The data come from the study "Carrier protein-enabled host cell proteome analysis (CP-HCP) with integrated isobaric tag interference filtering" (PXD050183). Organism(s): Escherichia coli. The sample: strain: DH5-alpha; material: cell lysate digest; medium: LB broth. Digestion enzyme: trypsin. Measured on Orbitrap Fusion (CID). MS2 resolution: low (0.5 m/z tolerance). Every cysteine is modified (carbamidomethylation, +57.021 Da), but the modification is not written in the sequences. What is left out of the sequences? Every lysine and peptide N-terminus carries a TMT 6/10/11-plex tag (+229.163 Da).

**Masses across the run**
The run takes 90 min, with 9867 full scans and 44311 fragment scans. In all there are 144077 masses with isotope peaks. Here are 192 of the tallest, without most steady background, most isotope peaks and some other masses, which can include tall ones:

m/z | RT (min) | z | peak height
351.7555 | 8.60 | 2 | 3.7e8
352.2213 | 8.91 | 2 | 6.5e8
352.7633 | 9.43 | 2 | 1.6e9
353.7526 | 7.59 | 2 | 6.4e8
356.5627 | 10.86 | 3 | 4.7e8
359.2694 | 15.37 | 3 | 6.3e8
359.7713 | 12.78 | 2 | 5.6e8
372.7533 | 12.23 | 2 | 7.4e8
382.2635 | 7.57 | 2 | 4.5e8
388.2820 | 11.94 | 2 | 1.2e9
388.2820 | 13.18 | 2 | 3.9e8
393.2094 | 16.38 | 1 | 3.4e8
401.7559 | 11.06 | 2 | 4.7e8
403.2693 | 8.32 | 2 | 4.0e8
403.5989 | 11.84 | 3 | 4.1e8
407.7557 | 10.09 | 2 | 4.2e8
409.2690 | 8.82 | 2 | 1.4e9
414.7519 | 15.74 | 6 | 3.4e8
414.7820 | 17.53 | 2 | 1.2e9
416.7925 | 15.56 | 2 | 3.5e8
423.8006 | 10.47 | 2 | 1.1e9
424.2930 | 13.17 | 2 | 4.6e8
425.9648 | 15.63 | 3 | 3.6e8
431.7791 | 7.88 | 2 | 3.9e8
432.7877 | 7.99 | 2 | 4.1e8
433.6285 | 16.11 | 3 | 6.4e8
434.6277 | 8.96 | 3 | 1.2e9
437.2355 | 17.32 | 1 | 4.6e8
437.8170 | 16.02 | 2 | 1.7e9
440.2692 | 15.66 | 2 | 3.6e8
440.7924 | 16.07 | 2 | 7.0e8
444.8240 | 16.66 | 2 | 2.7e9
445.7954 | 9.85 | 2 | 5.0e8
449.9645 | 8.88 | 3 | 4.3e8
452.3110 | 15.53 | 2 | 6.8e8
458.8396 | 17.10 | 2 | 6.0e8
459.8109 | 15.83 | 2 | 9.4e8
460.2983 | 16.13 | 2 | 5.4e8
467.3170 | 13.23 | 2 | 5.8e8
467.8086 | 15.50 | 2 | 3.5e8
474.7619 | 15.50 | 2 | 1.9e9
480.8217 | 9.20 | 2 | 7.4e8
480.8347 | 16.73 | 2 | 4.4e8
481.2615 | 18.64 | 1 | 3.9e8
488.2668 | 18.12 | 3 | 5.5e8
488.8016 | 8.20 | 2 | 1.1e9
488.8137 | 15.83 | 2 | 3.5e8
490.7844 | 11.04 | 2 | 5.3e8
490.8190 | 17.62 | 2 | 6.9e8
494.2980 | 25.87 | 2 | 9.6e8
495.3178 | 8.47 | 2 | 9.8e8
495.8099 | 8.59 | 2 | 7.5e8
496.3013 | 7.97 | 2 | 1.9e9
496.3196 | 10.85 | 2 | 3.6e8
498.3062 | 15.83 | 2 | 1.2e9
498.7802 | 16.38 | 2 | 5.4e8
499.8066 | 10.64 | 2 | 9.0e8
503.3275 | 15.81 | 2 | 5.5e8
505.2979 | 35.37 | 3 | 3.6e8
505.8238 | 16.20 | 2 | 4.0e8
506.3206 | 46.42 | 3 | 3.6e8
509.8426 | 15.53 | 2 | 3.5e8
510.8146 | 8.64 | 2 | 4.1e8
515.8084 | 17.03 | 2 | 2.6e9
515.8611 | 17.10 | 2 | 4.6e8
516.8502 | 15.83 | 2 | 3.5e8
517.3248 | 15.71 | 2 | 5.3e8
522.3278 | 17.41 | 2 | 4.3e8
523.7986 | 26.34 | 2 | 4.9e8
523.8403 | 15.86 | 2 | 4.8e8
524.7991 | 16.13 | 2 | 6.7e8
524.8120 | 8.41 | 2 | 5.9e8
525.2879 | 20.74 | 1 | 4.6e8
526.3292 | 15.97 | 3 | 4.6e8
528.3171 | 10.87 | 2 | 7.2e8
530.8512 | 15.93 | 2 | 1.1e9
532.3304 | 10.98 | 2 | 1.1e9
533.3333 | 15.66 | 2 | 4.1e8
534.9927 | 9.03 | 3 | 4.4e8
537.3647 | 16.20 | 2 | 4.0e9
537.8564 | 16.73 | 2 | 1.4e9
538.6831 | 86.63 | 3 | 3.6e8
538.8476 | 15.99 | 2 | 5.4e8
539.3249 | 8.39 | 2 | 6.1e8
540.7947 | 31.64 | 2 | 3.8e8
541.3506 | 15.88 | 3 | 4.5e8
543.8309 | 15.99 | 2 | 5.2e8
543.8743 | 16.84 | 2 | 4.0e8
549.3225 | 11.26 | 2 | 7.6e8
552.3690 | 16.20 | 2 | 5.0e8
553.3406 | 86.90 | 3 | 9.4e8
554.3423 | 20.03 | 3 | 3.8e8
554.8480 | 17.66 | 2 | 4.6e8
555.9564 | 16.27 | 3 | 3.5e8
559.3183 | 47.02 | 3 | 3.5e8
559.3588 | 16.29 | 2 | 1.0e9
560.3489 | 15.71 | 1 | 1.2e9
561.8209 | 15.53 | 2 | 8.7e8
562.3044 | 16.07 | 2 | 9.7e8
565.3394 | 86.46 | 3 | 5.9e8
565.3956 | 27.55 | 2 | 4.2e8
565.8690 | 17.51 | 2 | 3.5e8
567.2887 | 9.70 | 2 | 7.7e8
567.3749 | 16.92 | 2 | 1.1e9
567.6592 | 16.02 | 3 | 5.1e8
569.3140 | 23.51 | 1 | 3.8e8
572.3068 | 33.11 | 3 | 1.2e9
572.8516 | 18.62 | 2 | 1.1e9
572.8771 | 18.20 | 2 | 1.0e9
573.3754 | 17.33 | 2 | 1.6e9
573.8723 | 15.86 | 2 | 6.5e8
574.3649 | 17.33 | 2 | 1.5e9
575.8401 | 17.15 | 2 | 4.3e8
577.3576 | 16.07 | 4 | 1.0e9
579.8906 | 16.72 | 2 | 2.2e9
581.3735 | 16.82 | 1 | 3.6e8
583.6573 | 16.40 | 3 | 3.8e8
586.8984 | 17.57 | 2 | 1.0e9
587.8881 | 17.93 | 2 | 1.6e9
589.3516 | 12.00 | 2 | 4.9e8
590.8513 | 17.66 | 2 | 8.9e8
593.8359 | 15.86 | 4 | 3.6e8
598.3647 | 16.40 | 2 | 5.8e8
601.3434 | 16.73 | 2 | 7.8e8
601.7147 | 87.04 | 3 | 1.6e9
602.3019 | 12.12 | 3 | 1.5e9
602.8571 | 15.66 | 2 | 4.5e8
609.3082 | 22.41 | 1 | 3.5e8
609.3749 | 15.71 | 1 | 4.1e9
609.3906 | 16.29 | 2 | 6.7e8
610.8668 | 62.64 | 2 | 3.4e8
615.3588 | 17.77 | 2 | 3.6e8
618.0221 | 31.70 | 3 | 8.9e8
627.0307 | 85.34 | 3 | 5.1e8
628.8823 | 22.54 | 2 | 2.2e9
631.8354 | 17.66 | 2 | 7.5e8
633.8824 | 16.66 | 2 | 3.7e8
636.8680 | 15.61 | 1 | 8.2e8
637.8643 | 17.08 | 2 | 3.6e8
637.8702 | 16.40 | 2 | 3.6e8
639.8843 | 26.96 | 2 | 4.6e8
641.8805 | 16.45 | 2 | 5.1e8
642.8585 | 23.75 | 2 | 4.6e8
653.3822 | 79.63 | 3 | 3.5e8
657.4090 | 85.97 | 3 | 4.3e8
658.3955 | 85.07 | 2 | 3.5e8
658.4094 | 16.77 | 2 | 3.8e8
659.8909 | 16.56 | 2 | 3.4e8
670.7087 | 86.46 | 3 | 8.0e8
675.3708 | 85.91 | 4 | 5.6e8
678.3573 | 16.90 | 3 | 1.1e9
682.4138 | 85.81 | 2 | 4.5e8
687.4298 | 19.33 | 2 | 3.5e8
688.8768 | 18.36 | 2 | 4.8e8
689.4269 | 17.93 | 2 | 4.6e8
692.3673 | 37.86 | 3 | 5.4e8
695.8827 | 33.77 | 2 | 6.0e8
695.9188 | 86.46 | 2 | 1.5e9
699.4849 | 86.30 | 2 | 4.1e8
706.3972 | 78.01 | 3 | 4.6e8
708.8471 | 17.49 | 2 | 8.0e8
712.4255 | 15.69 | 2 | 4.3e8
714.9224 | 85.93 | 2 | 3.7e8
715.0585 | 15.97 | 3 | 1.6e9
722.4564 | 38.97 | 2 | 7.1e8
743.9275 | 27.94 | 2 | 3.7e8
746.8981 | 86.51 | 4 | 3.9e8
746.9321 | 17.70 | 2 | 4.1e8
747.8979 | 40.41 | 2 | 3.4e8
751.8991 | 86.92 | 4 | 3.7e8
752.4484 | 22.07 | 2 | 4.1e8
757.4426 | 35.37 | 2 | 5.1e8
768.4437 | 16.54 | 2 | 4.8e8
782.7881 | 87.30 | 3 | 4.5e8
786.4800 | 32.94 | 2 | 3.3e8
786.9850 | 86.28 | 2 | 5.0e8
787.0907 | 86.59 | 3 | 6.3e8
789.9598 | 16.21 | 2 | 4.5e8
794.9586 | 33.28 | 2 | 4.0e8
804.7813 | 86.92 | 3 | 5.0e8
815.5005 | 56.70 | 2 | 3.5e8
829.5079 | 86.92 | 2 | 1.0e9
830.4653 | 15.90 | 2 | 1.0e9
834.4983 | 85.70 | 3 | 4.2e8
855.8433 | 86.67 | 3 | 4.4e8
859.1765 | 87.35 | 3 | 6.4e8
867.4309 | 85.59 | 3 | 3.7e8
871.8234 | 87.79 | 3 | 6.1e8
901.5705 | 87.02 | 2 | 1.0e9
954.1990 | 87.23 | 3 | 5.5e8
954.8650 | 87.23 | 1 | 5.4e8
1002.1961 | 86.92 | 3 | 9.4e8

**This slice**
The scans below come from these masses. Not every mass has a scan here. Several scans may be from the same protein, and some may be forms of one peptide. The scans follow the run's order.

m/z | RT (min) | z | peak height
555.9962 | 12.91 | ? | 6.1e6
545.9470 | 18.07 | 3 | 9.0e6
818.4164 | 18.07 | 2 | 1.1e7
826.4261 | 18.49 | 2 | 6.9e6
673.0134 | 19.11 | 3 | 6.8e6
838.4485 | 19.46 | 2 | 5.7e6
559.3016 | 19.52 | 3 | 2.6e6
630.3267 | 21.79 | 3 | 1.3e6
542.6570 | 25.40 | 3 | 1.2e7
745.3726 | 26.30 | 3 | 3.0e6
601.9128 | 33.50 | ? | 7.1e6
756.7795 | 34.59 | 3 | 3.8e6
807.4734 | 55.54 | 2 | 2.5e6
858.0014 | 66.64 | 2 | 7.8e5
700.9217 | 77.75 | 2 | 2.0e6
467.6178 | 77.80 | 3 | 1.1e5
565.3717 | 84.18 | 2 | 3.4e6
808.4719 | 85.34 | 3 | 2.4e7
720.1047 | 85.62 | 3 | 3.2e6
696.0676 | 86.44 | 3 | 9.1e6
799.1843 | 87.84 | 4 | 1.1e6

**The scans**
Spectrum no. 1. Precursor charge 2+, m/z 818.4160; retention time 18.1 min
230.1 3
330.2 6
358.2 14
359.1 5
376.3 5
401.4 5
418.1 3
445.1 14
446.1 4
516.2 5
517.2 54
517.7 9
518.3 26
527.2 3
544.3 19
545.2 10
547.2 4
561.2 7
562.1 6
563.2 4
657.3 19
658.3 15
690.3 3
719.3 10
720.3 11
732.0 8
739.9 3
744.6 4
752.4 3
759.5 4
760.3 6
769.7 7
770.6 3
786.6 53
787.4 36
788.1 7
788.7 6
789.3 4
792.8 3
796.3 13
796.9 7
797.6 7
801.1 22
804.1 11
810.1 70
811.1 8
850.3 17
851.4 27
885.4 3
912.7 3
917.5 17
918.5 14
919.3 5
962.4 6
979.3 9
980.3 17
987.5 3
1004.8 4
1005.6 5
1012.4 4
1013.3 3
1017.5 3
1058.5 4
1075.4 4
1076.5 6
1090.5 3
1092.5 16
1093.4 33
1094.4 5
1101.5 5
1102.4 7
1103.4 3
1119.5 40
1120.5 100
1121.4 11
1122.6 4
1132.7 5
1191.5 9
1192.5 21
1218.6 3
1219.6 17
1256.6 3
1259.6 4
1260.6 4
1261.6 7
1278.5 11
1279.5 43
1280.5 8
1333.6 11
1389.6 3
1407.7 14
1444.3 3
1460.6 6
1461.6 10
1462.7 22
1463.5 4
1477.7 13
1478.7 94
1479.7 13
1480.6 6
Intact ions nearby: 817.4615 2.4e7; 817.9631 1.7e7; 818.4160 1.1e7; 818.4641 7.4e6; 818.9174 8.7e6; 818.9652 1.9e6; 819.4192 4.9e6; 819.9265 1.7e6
Proposed sequence: QSVLEMSDVNER, very strong
What each peak is:
| m/z | ion |
|---|---|
| 517.2 | y_4 |
| 786.6 | b_5 |
| 1119.5 | b_8 |
| 544.3 | b_3 |
| 657.3 | b_4 |
| 850.3 | y_7 |
| 917.5 | b_6 |
| 1092.5 | y_9 |
| 358.2 | b_1 |
| 445.1 | b_2 |
| 1278.5 | y_11 |
| 719.3 | y_6 |
| 1461.6 | b_11 |
| 1191.5 | y_10 |
| 979.3 | y_8 |
| 1261.6 | y_11-NH3 |
| 1102.4 | b_8-NH3 |
| 330.2 | a_1 |
| 1101.5 | b_8-H2O |
| 516.2 | a_3 |
| 359.1 | b_1 13C |
| 446.1 | b_2 13C |
| 1075.4 | y_9-NH3 |
| 1260.6 | y_11-H2O |
| 418.1 | y_3 |
| 1103.4 | b_8-NH3 13C |
| 1218.6 | b_9 |
| 527.2 | b_3-NH3 |
| 987.5 | b_7-NH3 |

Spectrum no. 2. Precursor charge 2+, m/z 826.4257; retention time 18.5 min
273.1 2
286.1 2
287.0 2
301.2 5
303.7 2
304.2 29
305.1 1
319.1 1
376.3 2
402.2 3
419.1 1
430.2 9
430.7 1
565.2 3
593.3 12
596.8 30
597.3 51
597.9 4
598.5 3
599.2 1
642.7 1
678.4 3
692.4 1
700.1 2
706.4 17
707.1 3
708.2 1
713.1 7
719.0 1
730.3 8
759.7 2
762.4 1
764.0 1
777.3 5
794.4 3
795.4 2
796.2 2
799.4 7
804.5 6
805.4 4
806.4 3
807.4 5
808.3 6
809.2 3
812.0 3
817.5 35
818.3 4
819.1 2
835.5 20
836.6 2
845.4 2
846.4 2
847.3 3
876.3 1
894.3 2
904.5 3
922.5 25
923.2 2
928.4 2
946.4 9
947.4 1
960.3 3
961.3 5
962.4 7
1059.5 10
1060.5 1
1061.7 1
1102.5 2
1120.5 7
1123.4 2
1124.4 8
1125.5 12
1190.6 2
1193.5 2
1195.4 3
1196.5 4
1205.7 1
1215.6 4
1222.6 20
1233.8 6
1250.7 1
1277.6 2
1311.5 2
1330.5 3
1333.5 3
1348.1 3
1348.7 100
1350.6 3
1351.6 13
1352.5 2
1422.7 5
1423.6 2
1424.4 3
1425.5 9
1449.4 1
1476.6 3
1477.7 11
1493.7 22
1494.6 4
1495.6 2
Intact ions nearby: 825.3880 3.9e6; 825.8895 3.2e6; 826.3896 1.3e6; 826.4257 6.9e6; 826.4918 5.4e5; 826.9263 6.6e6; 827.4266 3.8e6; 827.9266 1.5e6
Proposed sequence: AEYLESPTIDER, very strong
What each peak is:
| m/z | ion |
|---|---|
| 1348.7 | b_10 |
| 304.2 | y_2 |
| 922.5 | b_6 |
| 835.5 | b_5 |
| 1222.6 | y_10 |
| 706.4 | b_4 |
| 1351.6 | y_11 |
| 593.3 | b_3 |
| 1477.7 | b_11 |
| 1059.5 | y_9 |
| 430.2 | b_2 |
| 946.4 | y_8 |
| 730.3 | y_6 |
| 1120.5 | b_8 |
| 799.4 | y_7-H2O |
| 1233.8 | b_9 |
| 807.4 | a_5 |
| 301.2 | b_1 |
| 1215.6 | b_9-H2O |
| 1330.5 | b_10-H2O |
| 1333.5 | y_11-H2O |
| 565.2 | a_3 |
| 904.5 | b_6-H2O |
| 678.4 | a_4 |
| 928.4 | y_8-H2O |
| 1352.5 | y_11 13C |
| 836.6 | b_5 13C |
| 947.4 | y_8 13C |
| 1060.5 | y_9 13C |

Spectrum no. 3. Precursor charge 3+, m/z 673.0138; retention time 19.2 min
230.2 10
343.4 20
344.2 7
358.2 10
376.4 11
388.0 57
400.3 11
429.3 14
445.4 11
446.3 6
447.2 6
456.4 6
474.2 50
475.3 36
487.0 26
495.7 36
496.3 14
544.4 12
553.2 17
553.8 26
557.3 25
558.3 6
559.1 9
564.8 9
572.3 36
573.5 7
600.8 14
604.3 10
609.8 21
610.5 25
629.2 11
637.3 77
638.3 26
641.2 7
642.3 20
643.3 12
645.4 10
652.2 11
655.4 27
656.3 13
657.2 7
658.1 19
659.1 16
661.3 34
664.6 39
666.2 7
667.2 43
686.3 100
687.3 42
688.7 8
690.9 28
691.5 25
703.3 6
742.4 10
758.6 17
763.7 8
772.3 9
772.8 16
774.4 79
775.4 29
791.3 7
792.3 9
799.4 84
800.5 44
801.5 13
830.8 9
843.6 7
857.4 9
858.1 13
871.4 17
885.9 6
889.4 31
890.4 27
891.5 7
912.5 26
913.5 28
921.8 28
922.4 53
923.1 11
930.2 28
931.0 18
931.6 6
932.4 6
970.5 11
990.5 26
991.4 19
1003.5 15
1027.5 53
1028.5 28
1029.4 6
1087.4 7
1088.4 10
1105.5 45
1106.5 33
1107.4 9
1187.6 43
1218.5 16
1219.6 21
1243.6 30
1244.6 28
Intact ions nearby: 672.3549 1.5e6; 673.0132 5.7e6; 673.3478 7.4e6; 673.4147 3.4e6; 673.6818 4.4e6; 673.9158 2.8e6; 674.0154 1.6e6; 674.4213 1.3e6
Proposed sequence: QAQEILDTDHYGLER, very strong
What each peak is:
| m/z | ion |
|---|---|
| 686.3 | b_4 |
| 799.4 | b_5 |
| 774.4 | y_6 |
| 637.3 | y_5 |
| 388.0 | y_6(2+) |
| 922.4 | b_14(2+) |
| 1027.5 | b_7 |
| 474.2 | y_4 |
| 1105.5 | y_9 |
| 800.5 | b_5 13C |
| 667.2 | precursor-H2O(3+) |
| 687.3 | b_4 13C |
| 495.7 | y_8(2+) |
| 1106.5 | y_9 13C |
| 889.4 | y_7 |
| 1243.6 | b_9 |
| 775.4 | y_6 13C |
| 1244.6 | b_9 13C |
| 1028.5 | b_7 13C |
| 690.9 | b_10(2+) |
| 990.5 | y_8 |
| 638.3 | y_5 13C |
| 912.5 | b_6 |
| 557.3 | b_3 |
| 609.8 | y_10(2+) |
| 991.4 | y_8 13C |
| 553.2 | y_9(2+) |
| 772.8 | b_11(2+) |
| 1218.5 | y_10 |
| 429.3 | b_2 |
| 445.4 | y_7(2+) |
| 358.2 | b_1 |
| 1088.4 | y_9-NH3 |
| 830.8 | y_14(2+) |
| 564.8 | b_8(2+) |
| 857.4 | b_13(2+) |
| 666.2 | y_11(2+) |
| 1087.4 | y_9-H2O |
| 558.3 | b_3 13C |

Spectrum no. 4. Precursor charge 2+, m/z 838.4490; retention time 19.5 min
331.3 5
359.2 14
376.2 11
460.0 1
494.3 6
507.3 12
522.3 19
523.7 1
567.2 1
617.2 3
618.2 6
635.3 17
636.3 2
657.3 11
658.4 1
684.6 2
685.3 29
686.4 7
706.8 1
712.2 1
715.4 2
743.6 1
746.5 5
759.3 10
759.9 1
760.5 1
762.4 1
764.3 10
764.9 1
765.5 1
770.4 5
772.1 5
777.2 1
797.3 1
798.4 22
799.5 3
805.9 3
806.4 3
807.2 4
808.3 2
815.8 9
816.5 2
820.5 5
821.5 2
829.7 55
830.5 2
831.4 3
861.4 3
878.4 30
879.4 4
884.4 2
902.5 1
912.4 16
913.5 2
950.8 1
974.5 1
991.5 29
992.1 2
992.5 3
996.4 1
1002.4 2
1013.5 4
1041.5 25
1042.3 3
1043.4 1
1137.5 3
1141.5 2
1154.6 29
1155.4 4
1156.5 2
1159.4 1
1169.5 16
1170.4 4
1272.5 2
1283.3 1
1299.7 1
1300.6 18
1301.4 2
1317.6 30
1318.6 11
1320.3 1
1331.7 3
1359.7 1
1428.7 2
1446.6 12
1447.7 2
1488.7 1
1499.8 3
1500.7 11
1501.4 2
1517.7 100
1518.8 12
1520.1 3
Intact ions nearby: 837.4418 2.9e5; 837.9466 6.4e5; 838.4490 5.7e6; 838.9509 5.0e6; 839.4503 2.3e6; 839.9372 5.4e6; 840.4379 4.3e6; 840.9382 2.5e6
Proposed sequence: EYYLNEQMK, very strong
What each peak is:
| m/z | ion |
|---|---|
| 829.7 | precursor-H2O(2+) |
| 878.4 | y_5 |
| 1317.6 | y_8 |
| 991.5 | y_6 |
| 685.3 | b_3 |
| 1154.6 | y_7 |
| 1041.5 | b_6 |
| 798.4 | b_4 |
| 522.3 | b_2 |
| 1300.6 | b_8 |
| 635.3 | y_3 |
| 912.4 | b_5 |
| 1169.5 | b_7 |
| 359.2 | b_1 or y_1-NH3 |
| 507.3 | y_2 |
| 376.2 | y_1 |
| 1318.6 | y_8 13C |
| 657.3 | a_3 |
| 764.3 | y_4 |
| 686.4 | b_3 13C |
| 494.3 | a_2 |
| 618.2 | y_3-NH3 |
| 770.4 | a_4 |
| 331.3 | a_1 |
| 1155.4 | y_7 13C |
| 1013.5 | a_6 |
| 1170.4 | b_7 13C |
| 879.4 | y_5 13C |
| 1042.3 | b_6 13C |
| 1137.5 | y_7-NH3 |
| 861.4 | y_5-NH3 |
| 799.5 | b_4 13C |
| 913.5 | b_5 13C |
| 636.3 | y_3 13C |
| 1301.4 | b_8 13C |

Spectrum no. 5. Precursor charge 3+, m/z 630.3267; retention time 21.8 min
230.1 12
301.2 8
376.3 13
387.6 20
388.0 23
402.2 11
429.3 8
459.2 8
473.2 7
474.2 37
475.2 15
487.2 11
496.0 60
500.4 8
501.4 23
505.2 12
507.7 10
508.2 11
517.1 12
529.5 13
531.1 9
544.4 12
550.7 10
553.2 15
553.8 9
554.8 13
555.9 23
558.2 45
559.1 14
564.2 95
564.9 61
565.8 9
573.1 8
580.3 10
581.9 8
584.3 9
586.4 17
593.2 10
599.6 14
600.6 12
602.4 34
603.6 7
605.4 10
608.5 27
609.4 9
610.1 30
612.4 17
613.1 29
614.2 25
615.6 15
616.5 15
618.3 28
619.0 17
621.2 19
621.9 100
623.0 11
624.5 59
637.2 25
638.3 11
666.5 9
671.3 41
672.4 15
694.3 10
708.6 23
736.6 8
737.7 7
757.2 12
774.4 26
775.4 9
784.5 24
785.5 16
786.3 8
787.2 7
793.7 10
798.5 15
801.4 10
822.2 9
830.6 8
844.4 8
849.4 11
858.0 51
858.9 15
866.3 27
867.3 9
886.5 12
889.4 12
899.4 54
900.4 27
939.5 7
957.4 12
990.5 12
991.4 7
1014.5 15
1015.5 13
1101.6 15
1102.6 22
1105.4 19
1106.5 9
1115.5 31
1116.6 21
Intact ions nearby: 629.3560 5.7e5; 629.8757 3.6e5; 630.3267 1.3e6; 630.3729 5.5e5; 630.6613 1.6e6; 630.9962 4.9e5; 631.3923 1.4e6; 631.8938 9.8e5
Relative to scan 3, this peptide measures about 128.06 Da lighter. The peaks in common include scan 3's y_5, y_6, y_7, y_8, y_8(2+), y_9, y_9(2+) and y_11(2+). Shifted by that mass: scan 3's b_2 to 301.2 (b_1 here), b_3 to 429.3 (b_2 here), b_5 to 671.3 (b_4 here), b_7 to 899.4 (b_6 here), b_9 to 1115.5 (b_8 here).
Proposed sequence: AQEILDTDHYGLER, very strong
What each peak is:
| m/z | ion |
|---|---|
| 496.0 | y_8(2+) |
| 624.5 | precursor-H2O(3+) |
| 899.4 | b_6 |
| 858.0 | b_13(2+) |
| 558.2 | b_3 or b_8(2+) |
| 671.3 | b_4 |
| 474.2 | y_4 |
| 1115.5 | b_8 |
| 900.4 | b_6 13C |
| 774.4 | y_6 |
| 637.2 | y_5 |
| 784.5 | b_12-H2O(2+) or b_5 |
| 708.6 | b_10(2+) |
| 1116.6 | b_8 13C |
| 1105.4 | y_9 |
| 672.4 | b_4 13C |
| 475.2 | y_4 13C |
| 553.2 | y_9(2+) |
| 889.4 | y_7 |
| 990.5 | y_8 |
| 638.3 | y_5 13C |
| 775.4 | y_6 13C |
| 666.5 | y_11(2+) |
| 1106.5 | y_9 13C |
| 429.3 | b_2 |
| 301.2 | b_1 |
| 736.6 | b_11(2+) |
| 991.4 | y_8 13C |

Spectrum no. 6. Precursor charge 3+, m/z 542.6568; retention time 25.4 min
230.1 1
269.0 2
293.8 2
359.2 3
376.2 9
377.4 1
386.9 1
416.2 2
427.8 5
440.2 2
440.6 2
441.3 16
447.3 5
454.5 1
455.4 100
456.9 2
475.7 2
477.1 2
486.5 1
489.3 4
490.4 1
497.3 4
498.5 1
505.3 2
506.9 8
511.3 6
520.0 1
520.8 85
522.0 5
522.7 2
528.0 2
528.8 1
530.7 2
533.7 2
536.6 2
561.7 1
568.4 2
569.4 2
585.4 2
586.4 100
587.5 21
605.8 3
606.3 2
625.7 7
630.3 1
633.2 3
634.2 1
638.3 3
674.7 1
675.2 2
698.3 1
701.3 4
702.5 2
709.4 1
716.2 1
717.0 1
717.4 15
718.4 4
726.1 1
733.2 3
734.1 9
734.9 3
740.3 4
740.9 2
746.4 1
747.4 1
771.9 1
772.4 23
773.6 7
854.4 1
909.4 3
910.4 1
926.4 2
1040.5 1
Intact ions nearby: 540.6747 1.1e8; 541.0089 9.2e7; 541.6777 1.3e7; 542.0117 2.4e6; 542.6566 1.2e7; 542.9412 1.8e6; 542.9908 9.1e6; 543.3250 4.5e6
Proposed sequence: ADTIAAHMPLK, very strong
What each peak is:
| m/z | ion |
|---|---|
| 586.4 | y_3 |
| 455.4 | b_7(2+) |
| 520.8 | b_8(2+) |
| 772.4 | b_6 |
| 587.5 | y_3 13C |
| 717.4 | y_4 |
| 376.2 | y_1 |
| 773.6 | b_6 13C |
| 427.8 | y_5(2+) |
| 701.3 | b_5 |
| 718.4 | y_4 13C |
| 909.4 | b_7 |
| 605.8 | y_9(2+) |
| 293.8 | y_3(2+) |
| 416.2 | b_2 |
| 702.5 | b_5 13C |
| 910.4 | b_7 13C |
| 377.4 | y_1 13C |

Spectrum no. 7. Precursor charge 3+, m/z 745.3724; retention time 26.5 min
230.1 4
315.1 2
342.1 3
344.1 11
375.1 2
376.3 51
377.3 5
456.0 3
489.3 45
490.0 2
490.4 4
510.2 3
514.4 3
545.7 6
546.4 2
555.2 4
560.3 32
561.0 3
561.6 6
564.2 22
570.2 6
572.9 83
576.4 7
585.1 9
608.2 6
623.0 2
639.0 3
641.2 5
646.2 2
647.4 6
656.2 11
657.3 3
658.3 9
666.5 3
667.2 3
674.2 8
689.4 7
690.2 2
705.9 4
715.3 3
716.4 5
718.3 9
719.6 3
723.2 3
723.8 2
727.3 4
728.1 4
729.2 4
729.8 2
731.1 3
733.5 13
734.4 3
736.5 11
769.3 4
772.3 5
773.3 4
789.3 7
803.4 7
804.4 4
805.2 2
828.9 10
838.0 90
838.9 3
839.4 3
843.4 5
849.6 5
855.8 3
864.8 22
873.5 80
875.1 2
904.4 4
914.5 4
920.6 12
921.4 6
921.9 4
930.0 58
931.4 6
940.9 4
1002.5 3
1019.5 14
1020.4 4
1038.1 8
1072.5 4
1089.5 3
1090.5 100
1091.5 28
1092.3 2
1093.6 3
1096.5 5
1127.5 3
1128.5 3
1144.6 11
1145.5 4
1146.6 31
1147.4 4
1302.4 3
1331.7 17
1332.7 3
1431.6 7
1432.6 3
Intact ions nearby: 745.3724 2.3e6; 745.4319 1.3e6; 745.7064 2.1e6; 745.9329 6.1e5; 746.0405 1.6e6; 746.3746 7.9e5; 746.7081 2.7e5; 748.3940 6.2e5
Proposed sequence: ELGEMDDAPDENEALK, very strong
What each peak is:
| m/z | ion |
|---|---|
| 1090.5 | b_8 |
| 838.0 | b_13(2+) |
| 572.9 | y_8(2+) |
| 873.5 | b_14(2+) |
| 930.0 | b_15(2+) |
| 376.3 | y_1 |
| 489.3 | y_2 |
| 560.3 | y_3 |
| 1091.5 | b_8 13C |
| 564.2 | y_8-NH3(2+) or y_8-H2O(2+) |
| 864.8 | b_14-H2O(2+) or b_14-NH3(2+) |
| 1019.5 | b_7 |
| 1144.6 | y_8 |
| 828.9 | b_13-H2O(2+) |
| 585.1 | b_9-H2O(2+) |
| 658.3 | b_4 |
| 1431.6 | b_11 |
| 689.4 | y_4 |
| 803.4 | y_5 |
| 789.3 | b_5 |
| 377.3 | y_1 13C |
| 914.5 | y_6-H2O |
| 1072.5 | b_8-H2O |
| 904.4 | b_6 |
| 1145.5 | y_8 13C |
| 804.4 | y_5 13C |
| 1020.4 | b_7 13C |
| 1432.6 | b_11 13C |
| 690.2 | y_4 13C |

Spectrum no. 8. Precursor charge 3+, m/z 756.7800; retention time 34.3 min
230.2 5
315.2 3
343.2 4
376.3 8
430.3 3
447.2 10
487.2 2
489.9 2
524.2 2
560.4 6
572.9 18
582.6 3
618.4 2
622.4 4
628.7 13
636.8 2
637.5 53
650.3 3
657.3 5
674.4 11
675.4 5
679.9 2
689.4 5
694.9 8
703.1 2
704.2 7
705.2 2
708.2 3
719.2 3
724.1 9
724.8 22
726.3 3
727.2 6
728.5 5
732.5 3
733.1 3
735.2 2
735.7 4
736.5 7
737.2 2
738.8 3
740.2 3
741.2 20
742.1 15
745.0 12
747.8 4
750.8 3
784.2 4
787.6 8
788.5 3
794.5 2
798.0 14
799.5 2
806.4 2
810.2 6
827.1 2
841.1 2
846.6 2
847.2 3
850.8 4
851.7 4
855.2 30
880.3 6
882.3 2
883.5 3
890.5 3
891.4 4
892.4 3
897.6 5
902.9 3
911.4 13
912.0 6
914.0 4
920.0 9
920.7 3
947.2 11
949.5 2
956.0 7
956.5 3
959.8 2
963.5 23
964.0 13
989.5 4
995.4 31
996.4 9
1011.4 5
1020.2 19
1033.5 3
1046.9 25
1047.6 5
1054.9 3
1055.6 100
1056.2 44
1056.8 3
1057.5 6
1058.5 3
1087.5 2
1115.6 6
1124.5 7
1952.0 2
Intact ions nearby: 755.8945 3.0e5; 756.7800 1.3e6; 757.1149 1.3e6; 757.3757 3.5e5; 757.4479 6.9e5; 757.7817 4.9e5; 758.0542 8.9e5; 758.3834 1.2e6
Proposed sequence: LSGYTEDEKLNIAK, very strong
What each peak is:
| m/z | ion |
|---|---|
| 637.5 | y_7(2+) |
| 995.4 | b_7 |
| 855.2 | b_11(2+) |
| 963.5 | y_13(2+) |
| 741.2 | b_9(2+) |
| 572.9 | y_6(2+) |
| 798.0 | b_10(2+) |
| 628.7 | y_7-H2O(2+) or y_7-NH3(2+) |
| 674.4 | y_4 |
| 947.2 | b_13(2+) |
| 447.2 | y_2 |
| 996.4 | b_7 13C |
| 920.0 | y_12(2+) |
| 376.3 | y_1 |
| 694.9 | y_8(2+) |
| 787.6 | y_5 |
| 1124.5 | b_8 |
| 810.2 | y_10(2+) |
| 880.3 | b_6 |
| 560.4 | y_3 |
| 657.3 | y_4-NH3 |
| 675.4 | y_4 13C |
| 343.2 | b_1 |
| 891.4 | y_11(2+) |
| 315.2 | a_1 |
| 650.3 | b_4 |
| 788.5 | y_5 13C |
| 487.2 | b_3 |

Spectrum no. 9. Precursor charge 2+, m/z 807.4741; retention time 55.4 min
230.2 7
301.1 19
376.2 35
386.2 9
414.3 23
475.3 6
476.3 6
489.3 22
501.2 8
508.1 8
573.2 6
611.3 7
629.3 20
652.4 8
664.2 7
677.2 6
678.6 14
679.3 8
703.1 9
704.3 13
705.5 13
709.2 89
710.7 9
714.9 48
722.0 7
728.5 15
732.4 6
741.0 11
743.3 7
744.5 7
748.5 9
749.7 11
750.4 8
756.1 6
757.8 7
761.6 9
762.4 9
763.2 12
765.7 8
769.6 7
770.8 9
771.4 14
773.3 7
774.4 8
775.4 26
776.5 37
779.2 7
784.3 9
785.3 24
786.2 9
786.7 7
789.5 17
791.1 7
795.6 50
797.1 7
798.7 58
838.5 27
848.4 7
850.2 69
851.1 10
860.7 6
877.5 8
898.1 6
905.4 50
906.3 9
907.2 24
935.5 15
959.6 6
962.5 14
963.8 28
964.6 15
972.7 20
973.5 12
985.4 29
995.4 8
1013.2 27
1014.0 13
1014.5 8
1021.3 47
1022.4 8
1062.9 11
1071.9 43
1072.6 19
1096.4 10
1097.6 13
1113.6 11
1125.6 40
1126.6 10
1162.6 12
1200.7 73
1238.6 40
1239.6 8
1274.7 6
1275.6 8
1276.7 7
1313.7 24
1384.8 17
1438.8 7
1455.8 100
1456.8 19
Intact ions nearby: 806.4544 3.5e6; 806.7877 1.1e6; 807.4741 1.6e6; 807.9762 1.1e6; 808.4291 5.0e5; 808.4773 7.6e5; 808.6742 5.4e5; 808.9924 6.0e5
Proposed sequence: AISQFEGYIK, very strong
What each peak is:
| m/z | ion |
|---|---|
| 709.2 | y_4 |
| 1200.7 | y_8 |
| 798.7 | precursor-H2O(2+) |
| 905.4 | b_6 |
| 1125.6 | b_8 |
| 1238.6 | b_9 |
| 776.5 | b_5 |
| 376.2 | y_1 |
| 985.4 | y_6 |
| 838.5 | y_5 |
| 1313.7 | y_9 |
| 414.3 | b_2 |
| 489.3 | y_2 |
| 629.3 | b_4 |
| 301.1 | b_1 |
| 962.5 | b_7 |
| 1097.6 | a_8 |
| 1113.6 | y_7 |
| 1126.6 | b_8 13C |
| 906.3 | b_6 13C |
| 386.2 | a_2 |
| 1239.6 | b_9 13C |
| 652.4 | y_3 |
| 501.2 | b_3 |
| 877.5 | a_6 |
| 611.3 | b_4-H2O |

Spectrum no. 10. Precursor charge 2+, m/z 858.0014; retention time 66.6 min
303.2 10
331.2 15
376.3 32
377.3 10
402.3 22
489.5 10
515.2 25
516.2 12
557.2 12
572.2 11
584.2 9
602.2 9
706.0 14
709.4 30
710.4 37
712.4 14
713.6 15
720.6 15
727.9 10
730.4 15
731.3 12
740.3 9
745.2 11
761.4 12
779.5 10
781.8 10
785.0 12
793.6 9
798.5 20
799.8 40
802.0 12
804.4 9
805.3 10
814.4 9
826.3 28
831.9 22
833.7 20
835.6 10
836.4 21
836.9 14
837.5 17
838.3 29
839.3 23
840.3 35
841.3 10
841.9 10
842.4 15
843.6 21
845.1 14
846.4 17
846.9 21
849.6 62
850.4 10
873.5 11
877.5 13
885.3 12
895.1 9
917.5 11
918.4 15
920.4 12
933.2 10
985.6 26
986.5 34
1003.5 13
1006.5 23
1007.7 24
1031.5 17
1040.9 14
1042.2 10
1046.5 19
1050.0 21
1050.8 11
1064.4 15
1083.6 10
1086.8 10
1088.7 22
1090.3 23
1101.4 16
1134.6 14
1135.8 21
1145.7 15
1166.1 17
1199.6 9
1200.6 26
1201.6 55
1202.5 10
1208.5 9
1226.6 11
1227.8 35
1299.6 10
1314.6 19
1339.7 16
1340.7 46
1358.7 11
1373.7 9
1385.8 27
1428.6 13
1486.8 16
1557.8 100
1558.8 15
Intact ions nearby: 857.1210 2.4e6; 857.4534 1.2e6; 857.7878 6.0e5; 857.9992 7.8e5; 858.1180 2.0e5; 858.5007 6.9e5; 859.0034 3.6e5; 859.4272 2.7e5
Compared with scan 9, the neutral mass is about 101.05 Da heavier. Shared peaks include scan 9's y_1, y_2, y_4, y_6 and y_8. Moved by the same mass: scan 9's b_1 to 402.3 (b_2 here), b_2 to 515.2 (b_3 here), b_3 to 602.2 (b_4 here), b_4 to 730.4 (b_5 here), b_5 to 877.5 (b_6 here).
Proposed sequence: TAISQFEGYIK, very strong
What each peak is:
| m/z | ion |
|---|---|
| 376.3 | y_1 |
| 709.4 | y_4 |
| 985.6 | y_6 |
| 1200.6 | y_8 |
| 515.2 | b_3 |
| 1006.5 | b_7 |
| 402.3 | b_2 |
| 1046.5 | b_8-NH3 |
| 1339.7 | b_10 |
| 331.2 | b_1 |
| 730.4 | b_5 |
| 712.4 | b_5-H2O |
| 877.5 | b_6 |
| 1226.6 | b_9 |
| 303.2 | a_1 |
| 377.3 | y_1 13C |
| 489.5 | y_2 |
| 602.2 | b_4 |

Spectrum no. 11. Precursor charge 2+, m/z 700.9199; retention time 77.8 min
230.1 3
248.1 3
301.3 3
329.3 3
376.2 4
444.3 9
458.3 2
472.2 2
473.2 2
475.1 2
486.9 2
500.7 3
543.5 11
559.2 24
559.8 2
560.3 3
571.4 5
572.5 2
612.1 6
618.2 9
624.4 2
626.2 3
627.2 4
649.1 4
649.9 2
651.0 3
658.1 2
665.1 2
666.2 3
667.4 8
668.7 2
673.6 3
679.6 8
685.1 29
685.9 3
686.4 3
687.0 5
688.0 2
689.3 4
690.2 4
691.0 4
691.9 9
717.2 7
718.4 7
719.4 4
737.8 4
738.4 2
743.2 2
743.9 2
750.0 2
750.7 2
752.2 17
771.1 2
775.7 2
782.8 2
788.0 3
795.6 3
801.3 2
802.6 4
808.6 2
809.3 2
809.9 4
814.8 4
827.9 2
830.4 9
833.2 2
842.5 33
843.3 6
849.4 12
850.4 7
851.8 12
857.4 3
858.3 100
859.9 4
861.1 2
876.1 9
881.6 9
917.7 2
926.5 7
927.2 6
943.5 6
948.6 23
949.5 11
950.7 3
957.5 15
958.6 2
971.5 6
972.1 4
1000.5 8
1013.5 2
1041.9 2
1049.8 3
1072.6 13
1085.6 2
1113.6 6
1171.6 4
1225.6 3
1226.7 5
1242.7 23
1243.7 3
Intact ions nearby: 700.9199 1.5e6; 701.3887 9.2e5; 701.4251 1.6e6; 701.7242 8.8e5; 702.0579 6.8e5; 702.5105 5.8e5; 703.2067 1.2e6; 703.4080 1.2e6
Proposed sequence: VDDSAIIGIIR, very strong
What each peak is:
| m/z | ion |
|---|---|
| 842.5 | y_8 |
| 559.2 | b_3 |
| 957.5 | y_9 |
| 1072.6 | y_10 |
| 444.3 | b_2 |
| 830.4 | b_6 |
| 618.2 | a_4 |
| 691.9 | precursor-H2O(2+) |
| 1000.5 | b_8 |
| 667.4 | y_6-NH3 |
| 717.2 | b_5 |
| 943.5 | b_7 |
| 843.3 | y_8 13C |
| 1113.6 | b_9 |
| 571.4 | y_5 |
| 1226.7 | b_10 |
| 329.3 | b_1 |
| 301.3 | a_1 |
| 1085.6 | a_9 |
| 458.3 | y_4 |
| 738.4 | y_7-NH3 |
| 958.6 | y_9 13C |
| 572.5 | y_5 13C |

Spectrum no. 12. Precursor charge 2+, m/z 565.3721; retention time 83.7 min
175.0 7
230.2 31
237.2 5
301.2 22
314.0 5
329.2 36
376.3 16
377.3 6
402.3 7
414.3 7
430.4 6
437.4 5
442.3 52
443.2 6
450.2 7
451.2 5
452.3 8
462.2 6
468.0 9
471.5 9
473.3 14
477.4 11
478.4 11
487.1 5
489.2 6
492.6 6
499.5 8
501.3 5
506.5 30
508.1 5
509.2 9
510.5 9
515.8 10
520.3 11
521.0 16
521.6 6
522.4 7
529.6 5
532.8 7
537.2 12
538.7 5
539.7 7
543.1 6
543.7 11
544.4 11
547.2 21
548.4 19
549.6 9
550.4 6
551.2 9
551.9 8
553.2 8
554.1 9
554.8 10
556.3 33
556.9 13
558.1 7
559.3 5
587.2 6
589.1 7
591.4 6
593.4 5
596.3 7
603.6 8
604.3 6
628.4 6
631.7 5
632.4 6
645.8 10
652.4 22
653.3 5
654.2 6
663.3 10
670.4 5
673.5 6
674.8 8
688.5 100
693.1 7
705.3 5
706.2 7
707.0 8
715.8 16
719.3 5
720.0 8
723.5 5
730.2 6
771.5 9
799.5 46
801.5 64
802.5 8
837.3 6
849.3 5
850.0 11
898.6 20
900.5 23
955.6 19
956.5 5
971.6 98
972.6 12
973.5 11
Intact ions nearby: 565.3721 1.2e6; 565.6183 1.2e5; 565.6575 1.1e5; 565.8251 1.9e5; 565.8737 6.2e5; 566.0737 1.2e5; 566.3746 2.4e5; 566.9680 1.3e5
Proposed sequence: VIPLFVGR, very strong
What each peak is:
| m/z | ion |
|---|---|
| 688.5 | y_6 |
| 801.5 | y_7 |
| 442.3 | b_2 |
| 799.5 | b_5 |
| 329.2 | b_1 |
| 556.3 | precursor-H2O(2+) |
| 301.2 | a_1 |
| 652.4 | b_4 |
| 898.6 | b_6 |
| 955.6 | b_7 |
| 478.4 | y_4 |
| 771.5 | a_5 |
| 802.5 | y_7 13C |
| 414.3 | a_2 |
| 175.0 | y_1 |
| 591.4 | y_5 |
| 443.2 | b_2 13C |
| 653.3 | b_4 13C |
| 956.5 | b_7 13C |
| 670.4 | y_6-H2O |

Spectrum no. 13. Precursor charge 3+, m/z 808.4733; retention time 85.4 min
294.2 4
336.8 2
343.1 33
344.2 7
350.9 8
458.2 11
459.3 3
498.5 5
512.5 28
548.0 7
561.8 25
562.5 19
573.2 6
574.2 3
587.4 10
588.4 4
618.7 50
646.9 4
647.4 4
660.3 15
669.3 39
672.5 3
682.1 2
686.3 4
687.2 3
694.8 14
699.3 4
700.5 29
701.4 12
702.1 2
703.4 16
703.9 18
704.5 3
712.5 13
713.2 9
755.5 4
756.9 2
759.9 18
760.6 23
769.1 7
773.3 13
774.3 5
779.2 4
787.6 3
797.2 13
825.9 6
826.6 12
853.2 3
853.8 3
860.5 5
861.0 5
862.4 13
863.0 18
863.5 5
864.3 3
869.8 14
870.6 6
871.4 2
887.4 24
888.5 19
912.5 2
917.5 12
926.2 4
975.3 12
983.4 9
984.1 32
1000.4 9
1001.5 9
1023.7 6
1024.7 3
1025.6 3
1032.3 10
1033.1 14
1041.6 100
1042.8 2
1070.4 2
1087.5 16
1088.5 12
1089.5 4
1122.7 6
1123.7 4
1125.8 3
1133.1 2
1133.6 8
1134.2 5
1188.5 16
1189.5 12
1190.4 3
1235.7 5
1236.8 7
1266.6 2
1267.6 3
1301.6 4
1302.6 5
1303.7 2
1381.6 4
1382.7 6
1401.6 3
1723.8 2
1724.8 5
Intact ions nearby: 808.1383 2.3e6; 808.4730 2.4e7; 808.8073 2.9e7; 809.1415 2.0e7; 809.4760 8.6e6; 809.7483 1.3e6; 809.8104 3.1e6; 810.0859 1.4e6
Proposed sequence: KIPPEVLTSLNSIDDPAR, very strong
What each peak is:
| m/z | ion |
|---|---|
| 1041.6 | b_15(2+) |
| 618.7 | b_7(2+) |
| 669.3 | y_6-NH3 or b_8(2+) |
| 343.1 | y_3 |
| 700.5 | b_2 |
| 512.5 | b_5(2+) |
| 561.8 | b_6(2+) |
| 887.4 | y_8 |
| 759.9 | b_10-H2O(2+) |
| 1188.5 | y_11 |
| 703.4 | b_9-H2O(2+) |
| 1087.5 | y_10 |
| 869.8 | b_12(2+) |
| 773.3 | y_7 |
| 862.4 | y_16(2+) |
| 712.5 | b_9(2+) |
| 1189.5 | y_11 13C |
| 1088.5 | y_10 13C |
| 701.4 | b_2 13C |
| 917.5 | b_13-NH3(2+) or b_13-H2O(2+) |
| 458.2 | y_4 |
| 587.4 | b_1 |
| 1032.3 | b_15-H2O(2+) |
| 983.4 | b_14(2+) or y_9-NH3 |
| 1000.4 | y_9 |
| 769.1 | b_10(2+) |
| 1382.7 | y_13-H2O |
| 573.2 | y_5 |
| 1122.7 | b_6 |
| 825.9 | b_11(2+) |
| 1023.7 | b_5 |
| 1235.7 | b_7 |
| 774.3 | y_7 13C |
| 1123.7 | b_6 13C |
| 588.4 | b_1 13C |
| 1301.6 | y_12 |
| 686.3 | y_6 |
| 294.2 | b_1(2+) |
| 926.2 | b_13(2+) |
| 1024.7 | b_5 13C |
| 672.5 | a_2 |
| 574.2 | y_5 13C |
| 459.3 | y_4 13C |
| 1723.8 | y_16 |

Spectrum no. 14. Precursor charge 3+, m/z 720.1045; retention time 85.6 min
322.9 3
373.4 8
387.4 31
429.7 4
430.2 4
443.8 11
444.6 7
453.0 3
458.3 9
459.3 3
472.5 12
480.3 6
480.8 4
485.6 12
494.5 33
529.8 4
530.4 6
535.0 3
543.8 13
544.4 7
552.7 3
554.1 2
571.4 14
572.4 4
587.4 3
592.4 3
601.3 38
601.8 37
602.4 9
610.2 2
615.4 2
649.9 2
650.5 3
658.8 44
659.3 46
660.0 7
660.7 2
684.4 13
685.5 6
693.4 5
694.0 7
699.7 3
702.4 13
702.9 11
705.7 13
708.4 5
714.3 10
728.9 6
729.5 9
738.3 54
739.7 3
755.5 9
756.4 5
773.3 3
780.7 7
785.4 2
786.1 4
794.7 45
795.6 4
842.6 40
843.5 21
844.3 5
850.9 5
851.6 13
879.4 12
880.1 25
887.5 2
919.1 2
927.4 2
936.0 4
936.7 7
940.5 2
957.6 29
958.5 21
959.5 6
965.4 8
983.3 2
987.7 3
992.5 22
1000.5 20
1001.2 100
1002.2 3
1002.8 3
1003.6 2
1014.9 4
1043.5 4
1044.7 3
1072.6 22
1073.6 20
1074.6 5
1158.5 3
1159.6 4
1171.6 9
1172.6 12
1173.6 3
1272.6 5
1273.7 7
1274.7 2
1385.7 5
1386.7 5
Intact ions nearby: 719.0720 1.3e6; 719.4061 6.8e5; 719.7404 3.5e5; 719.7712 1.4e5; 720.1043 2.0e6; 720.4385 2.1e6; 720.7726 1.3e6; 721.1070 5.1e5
Against scan 11, the neutral mass is about 757.47 Da heavier. Recurring here: scan 11's y_4, y_5, y_8, y_9 and y_10.
Proposed sequence: KGELTVDDSAIIGIIR, very strong
What each peak is:
| m/z | ion |
|---|---|
| 738.3 | b_10(2+) |
| 659.3 | b_8(2+) |
| 794.7 | b_11(2+) |
| 842.6 | y_8 |
| 601.3 | b_7(2+) |
| 494.5 | b_5(2+) |
| 387.4 | b_3(2+) |
| 957.6 | y_9 |
| 992.5 | b_15(2+) |
| 1072.6 | y_10 |
| 958.5 | y_9 13C |
| 843.5 | y_8 13C |
| 571.4 | y_5 |
| 684.4 | y_6 |
| 702.4 | b_9(2+) |
| 543.8 | b_6(2+) |
| 879.4 | b_13(2+) |
| 443.8 | b_4(2+) |
| 714.3 | precursor-H2O(3+) |
| 458.3 | y_4 |
| 755.5 | y_7 or b_3-H2O |
| 1171.6 | y_11 |
| 685.5 | y_6 13C |
| 572.4 | y_5 13C |
| 587.4 | b_1 |
| 459.3 | y_4 13C |
| 987.7 | b_5 |

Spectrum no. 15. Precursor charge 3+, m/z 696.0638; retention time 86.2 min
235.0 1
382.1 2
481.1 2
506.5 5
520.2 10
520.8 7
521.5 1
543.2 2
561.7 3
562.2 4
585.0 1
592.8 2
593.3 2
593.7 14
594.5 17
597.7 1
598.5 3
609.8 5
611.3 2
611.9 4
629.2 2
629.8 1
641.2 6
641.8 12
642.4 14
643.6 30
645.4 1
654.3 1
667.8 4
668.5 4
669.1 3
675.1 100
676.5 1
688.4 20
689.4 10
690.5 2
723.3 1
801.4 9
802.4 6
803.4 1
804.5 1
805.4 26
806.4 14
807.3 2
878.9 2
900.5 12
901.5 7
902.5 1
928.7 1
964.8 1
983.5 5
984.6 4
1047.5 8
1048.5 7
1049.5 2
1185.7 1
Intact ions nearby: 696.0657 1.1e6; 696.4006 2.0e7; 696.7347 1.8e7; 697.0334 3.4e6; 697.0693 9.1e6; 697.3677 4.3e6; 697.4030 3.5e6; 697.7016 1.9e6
Proposed sequence: DVVVYPHM[Oxidation]VIPLFVGR, very strong
What each peak is:
| m/z | ion |
|---|---|
| 643.6 | b_9(2+) |
| 805.4 | b_5 |
| 688.4 | y_6 |
| 806.4 | b_5 13C |
| 593.7 | b_8(2+) |
| 642.4 | b_4 |
| 641.8 | y_11(2+) |
| 900.5 | y_8 |
| 520.2 | b_7(2+) |
| 689.4 | y_6 13C |
| 801.4 | y_7 |
| 1047.5 | y_9 |
| 901.5 | y_8 13C |
| 543.2 | b_3 |

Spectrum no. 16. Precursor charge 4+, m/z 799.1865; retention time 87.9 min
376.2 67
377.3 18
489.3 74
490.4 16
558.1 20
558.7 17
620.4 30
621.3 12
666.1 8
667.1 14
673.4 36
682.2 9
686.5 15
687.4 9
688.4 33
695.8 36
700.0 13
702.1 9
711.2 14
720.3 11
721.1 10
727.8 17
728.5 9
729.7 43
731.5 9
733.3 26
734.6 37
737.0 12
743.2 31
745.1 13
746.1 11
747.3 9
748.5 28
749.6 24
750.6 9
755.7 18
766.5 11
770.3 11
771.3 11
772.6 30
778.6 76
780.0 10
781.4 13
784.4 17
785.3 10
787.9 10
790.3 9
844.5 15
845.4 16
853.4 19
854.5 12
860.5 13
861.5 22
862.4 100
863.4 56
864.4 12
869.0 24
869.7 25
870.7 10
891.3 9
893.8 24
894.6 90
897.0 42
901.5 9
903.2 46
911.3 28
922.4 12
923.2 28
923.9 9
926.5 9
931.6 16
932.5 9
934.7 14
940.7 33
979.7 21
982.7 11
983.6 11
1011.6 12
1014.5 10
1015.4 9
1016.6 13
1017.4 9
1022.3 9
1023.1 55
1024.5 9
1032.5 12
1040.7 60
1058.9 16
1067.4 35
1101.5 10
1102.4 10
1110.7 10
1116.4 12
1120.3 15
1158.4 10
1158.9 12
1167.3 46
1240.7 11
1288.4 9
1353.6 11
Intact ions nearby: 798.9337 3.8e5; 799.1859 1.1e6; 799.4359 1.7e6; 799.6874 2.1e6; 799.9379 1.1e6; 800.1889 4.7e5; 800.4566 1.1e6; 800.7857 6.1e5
Proposed sequence: EASTDEPGVNDLFTVGTVASILQMLK, very strong
What each peak is:
| m/z | ion |
|---|---|
| 862.4 | b_6 |
| 489.3 | y_2 |
| 376.2 | y_1 |
| 863.4 | b_6 13C |
| 903.2 | b_15(2+) |
| 1167.3 | b_21(2+) |
| 1067.4 | b_19(2+) |
| 620.4 | y_3 |
| 748.5 | y_4 |
| 733.3 | b_5 |
| 869.0 | y_14(2+) |
| 861.5 | y_5 |
| 853.4 | b_14(2+) |
| 377.3 | y_1 13C |
| 490.4 | y_2 13C |
| 931.6 | b_16(2+) |
| 844.5 | y_5-NH3 or b_14-H2O(2+) |
| 667.1 | y_10(2+) |
| 621.3 | y_3 13C |
| 1110.7 | b_20(2+) |

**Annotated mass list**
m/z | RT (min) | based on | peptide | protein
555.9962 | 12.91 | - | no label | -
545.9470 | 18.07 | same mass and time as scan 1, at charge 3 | QSVLEMSDVNER | lon
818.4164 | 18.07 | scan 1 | QSVLEMSDVNER | lon
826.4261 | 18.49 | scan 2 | AEYLESPTIDER | lon
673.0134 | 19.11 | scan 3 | QAQEILDTDHYGLER | lon
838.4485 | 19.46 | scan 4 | EYYLNEQMK | lon
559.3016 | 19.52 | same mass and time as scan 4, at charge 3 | EYYLNEQMK | lon
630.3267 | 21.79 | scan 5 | AQEILDTDHYGLER | lon
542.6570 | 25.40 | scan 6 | ADTIAAHMPLK | lon
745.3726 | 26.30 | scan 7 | ELGEMDDAPDENEALK | lon
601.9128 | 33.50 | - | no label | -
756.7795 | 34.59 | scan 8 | LSGYTEDEKLNIAK | lon
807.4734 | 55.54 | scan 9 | AISQFEGYIK | lon
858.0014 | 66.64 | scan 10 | TAISQFEGYIK | lon
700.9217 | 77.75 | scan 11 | VDDSAIIGIIR | lon
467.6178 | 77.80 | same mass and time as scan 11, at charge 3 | VDDSAIIGIIR | lon
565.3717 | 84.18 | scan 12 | VIPLFVGR | lon
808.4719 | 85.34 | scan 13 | KIPPEVLTSLNSIDDPAR | lon
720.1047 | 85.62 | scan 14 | KGELTVDDSAIIGIIR | lon
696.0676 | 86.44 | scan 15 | DVVVYPHM[Oxidation]VIPLFVGR | lon
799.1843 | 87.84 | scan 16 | EASTDEPGVNDLFTVGTVASILQMLK | lon

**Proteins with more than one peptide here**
- Scans 1, 2, 3, 4, 5, 6, 7, 8, 9, 10, 11, 12, 13, 14, 15 and 16: 16 peptides of Lon protease (lon, P0A9M0). These scans cover residues 18-33, 57-82, 114-125, 133-143, 147-164, 166-176, 181-192, 227-235, 240-255, 315-329, 490-503 and 518-533 of its 784 residues.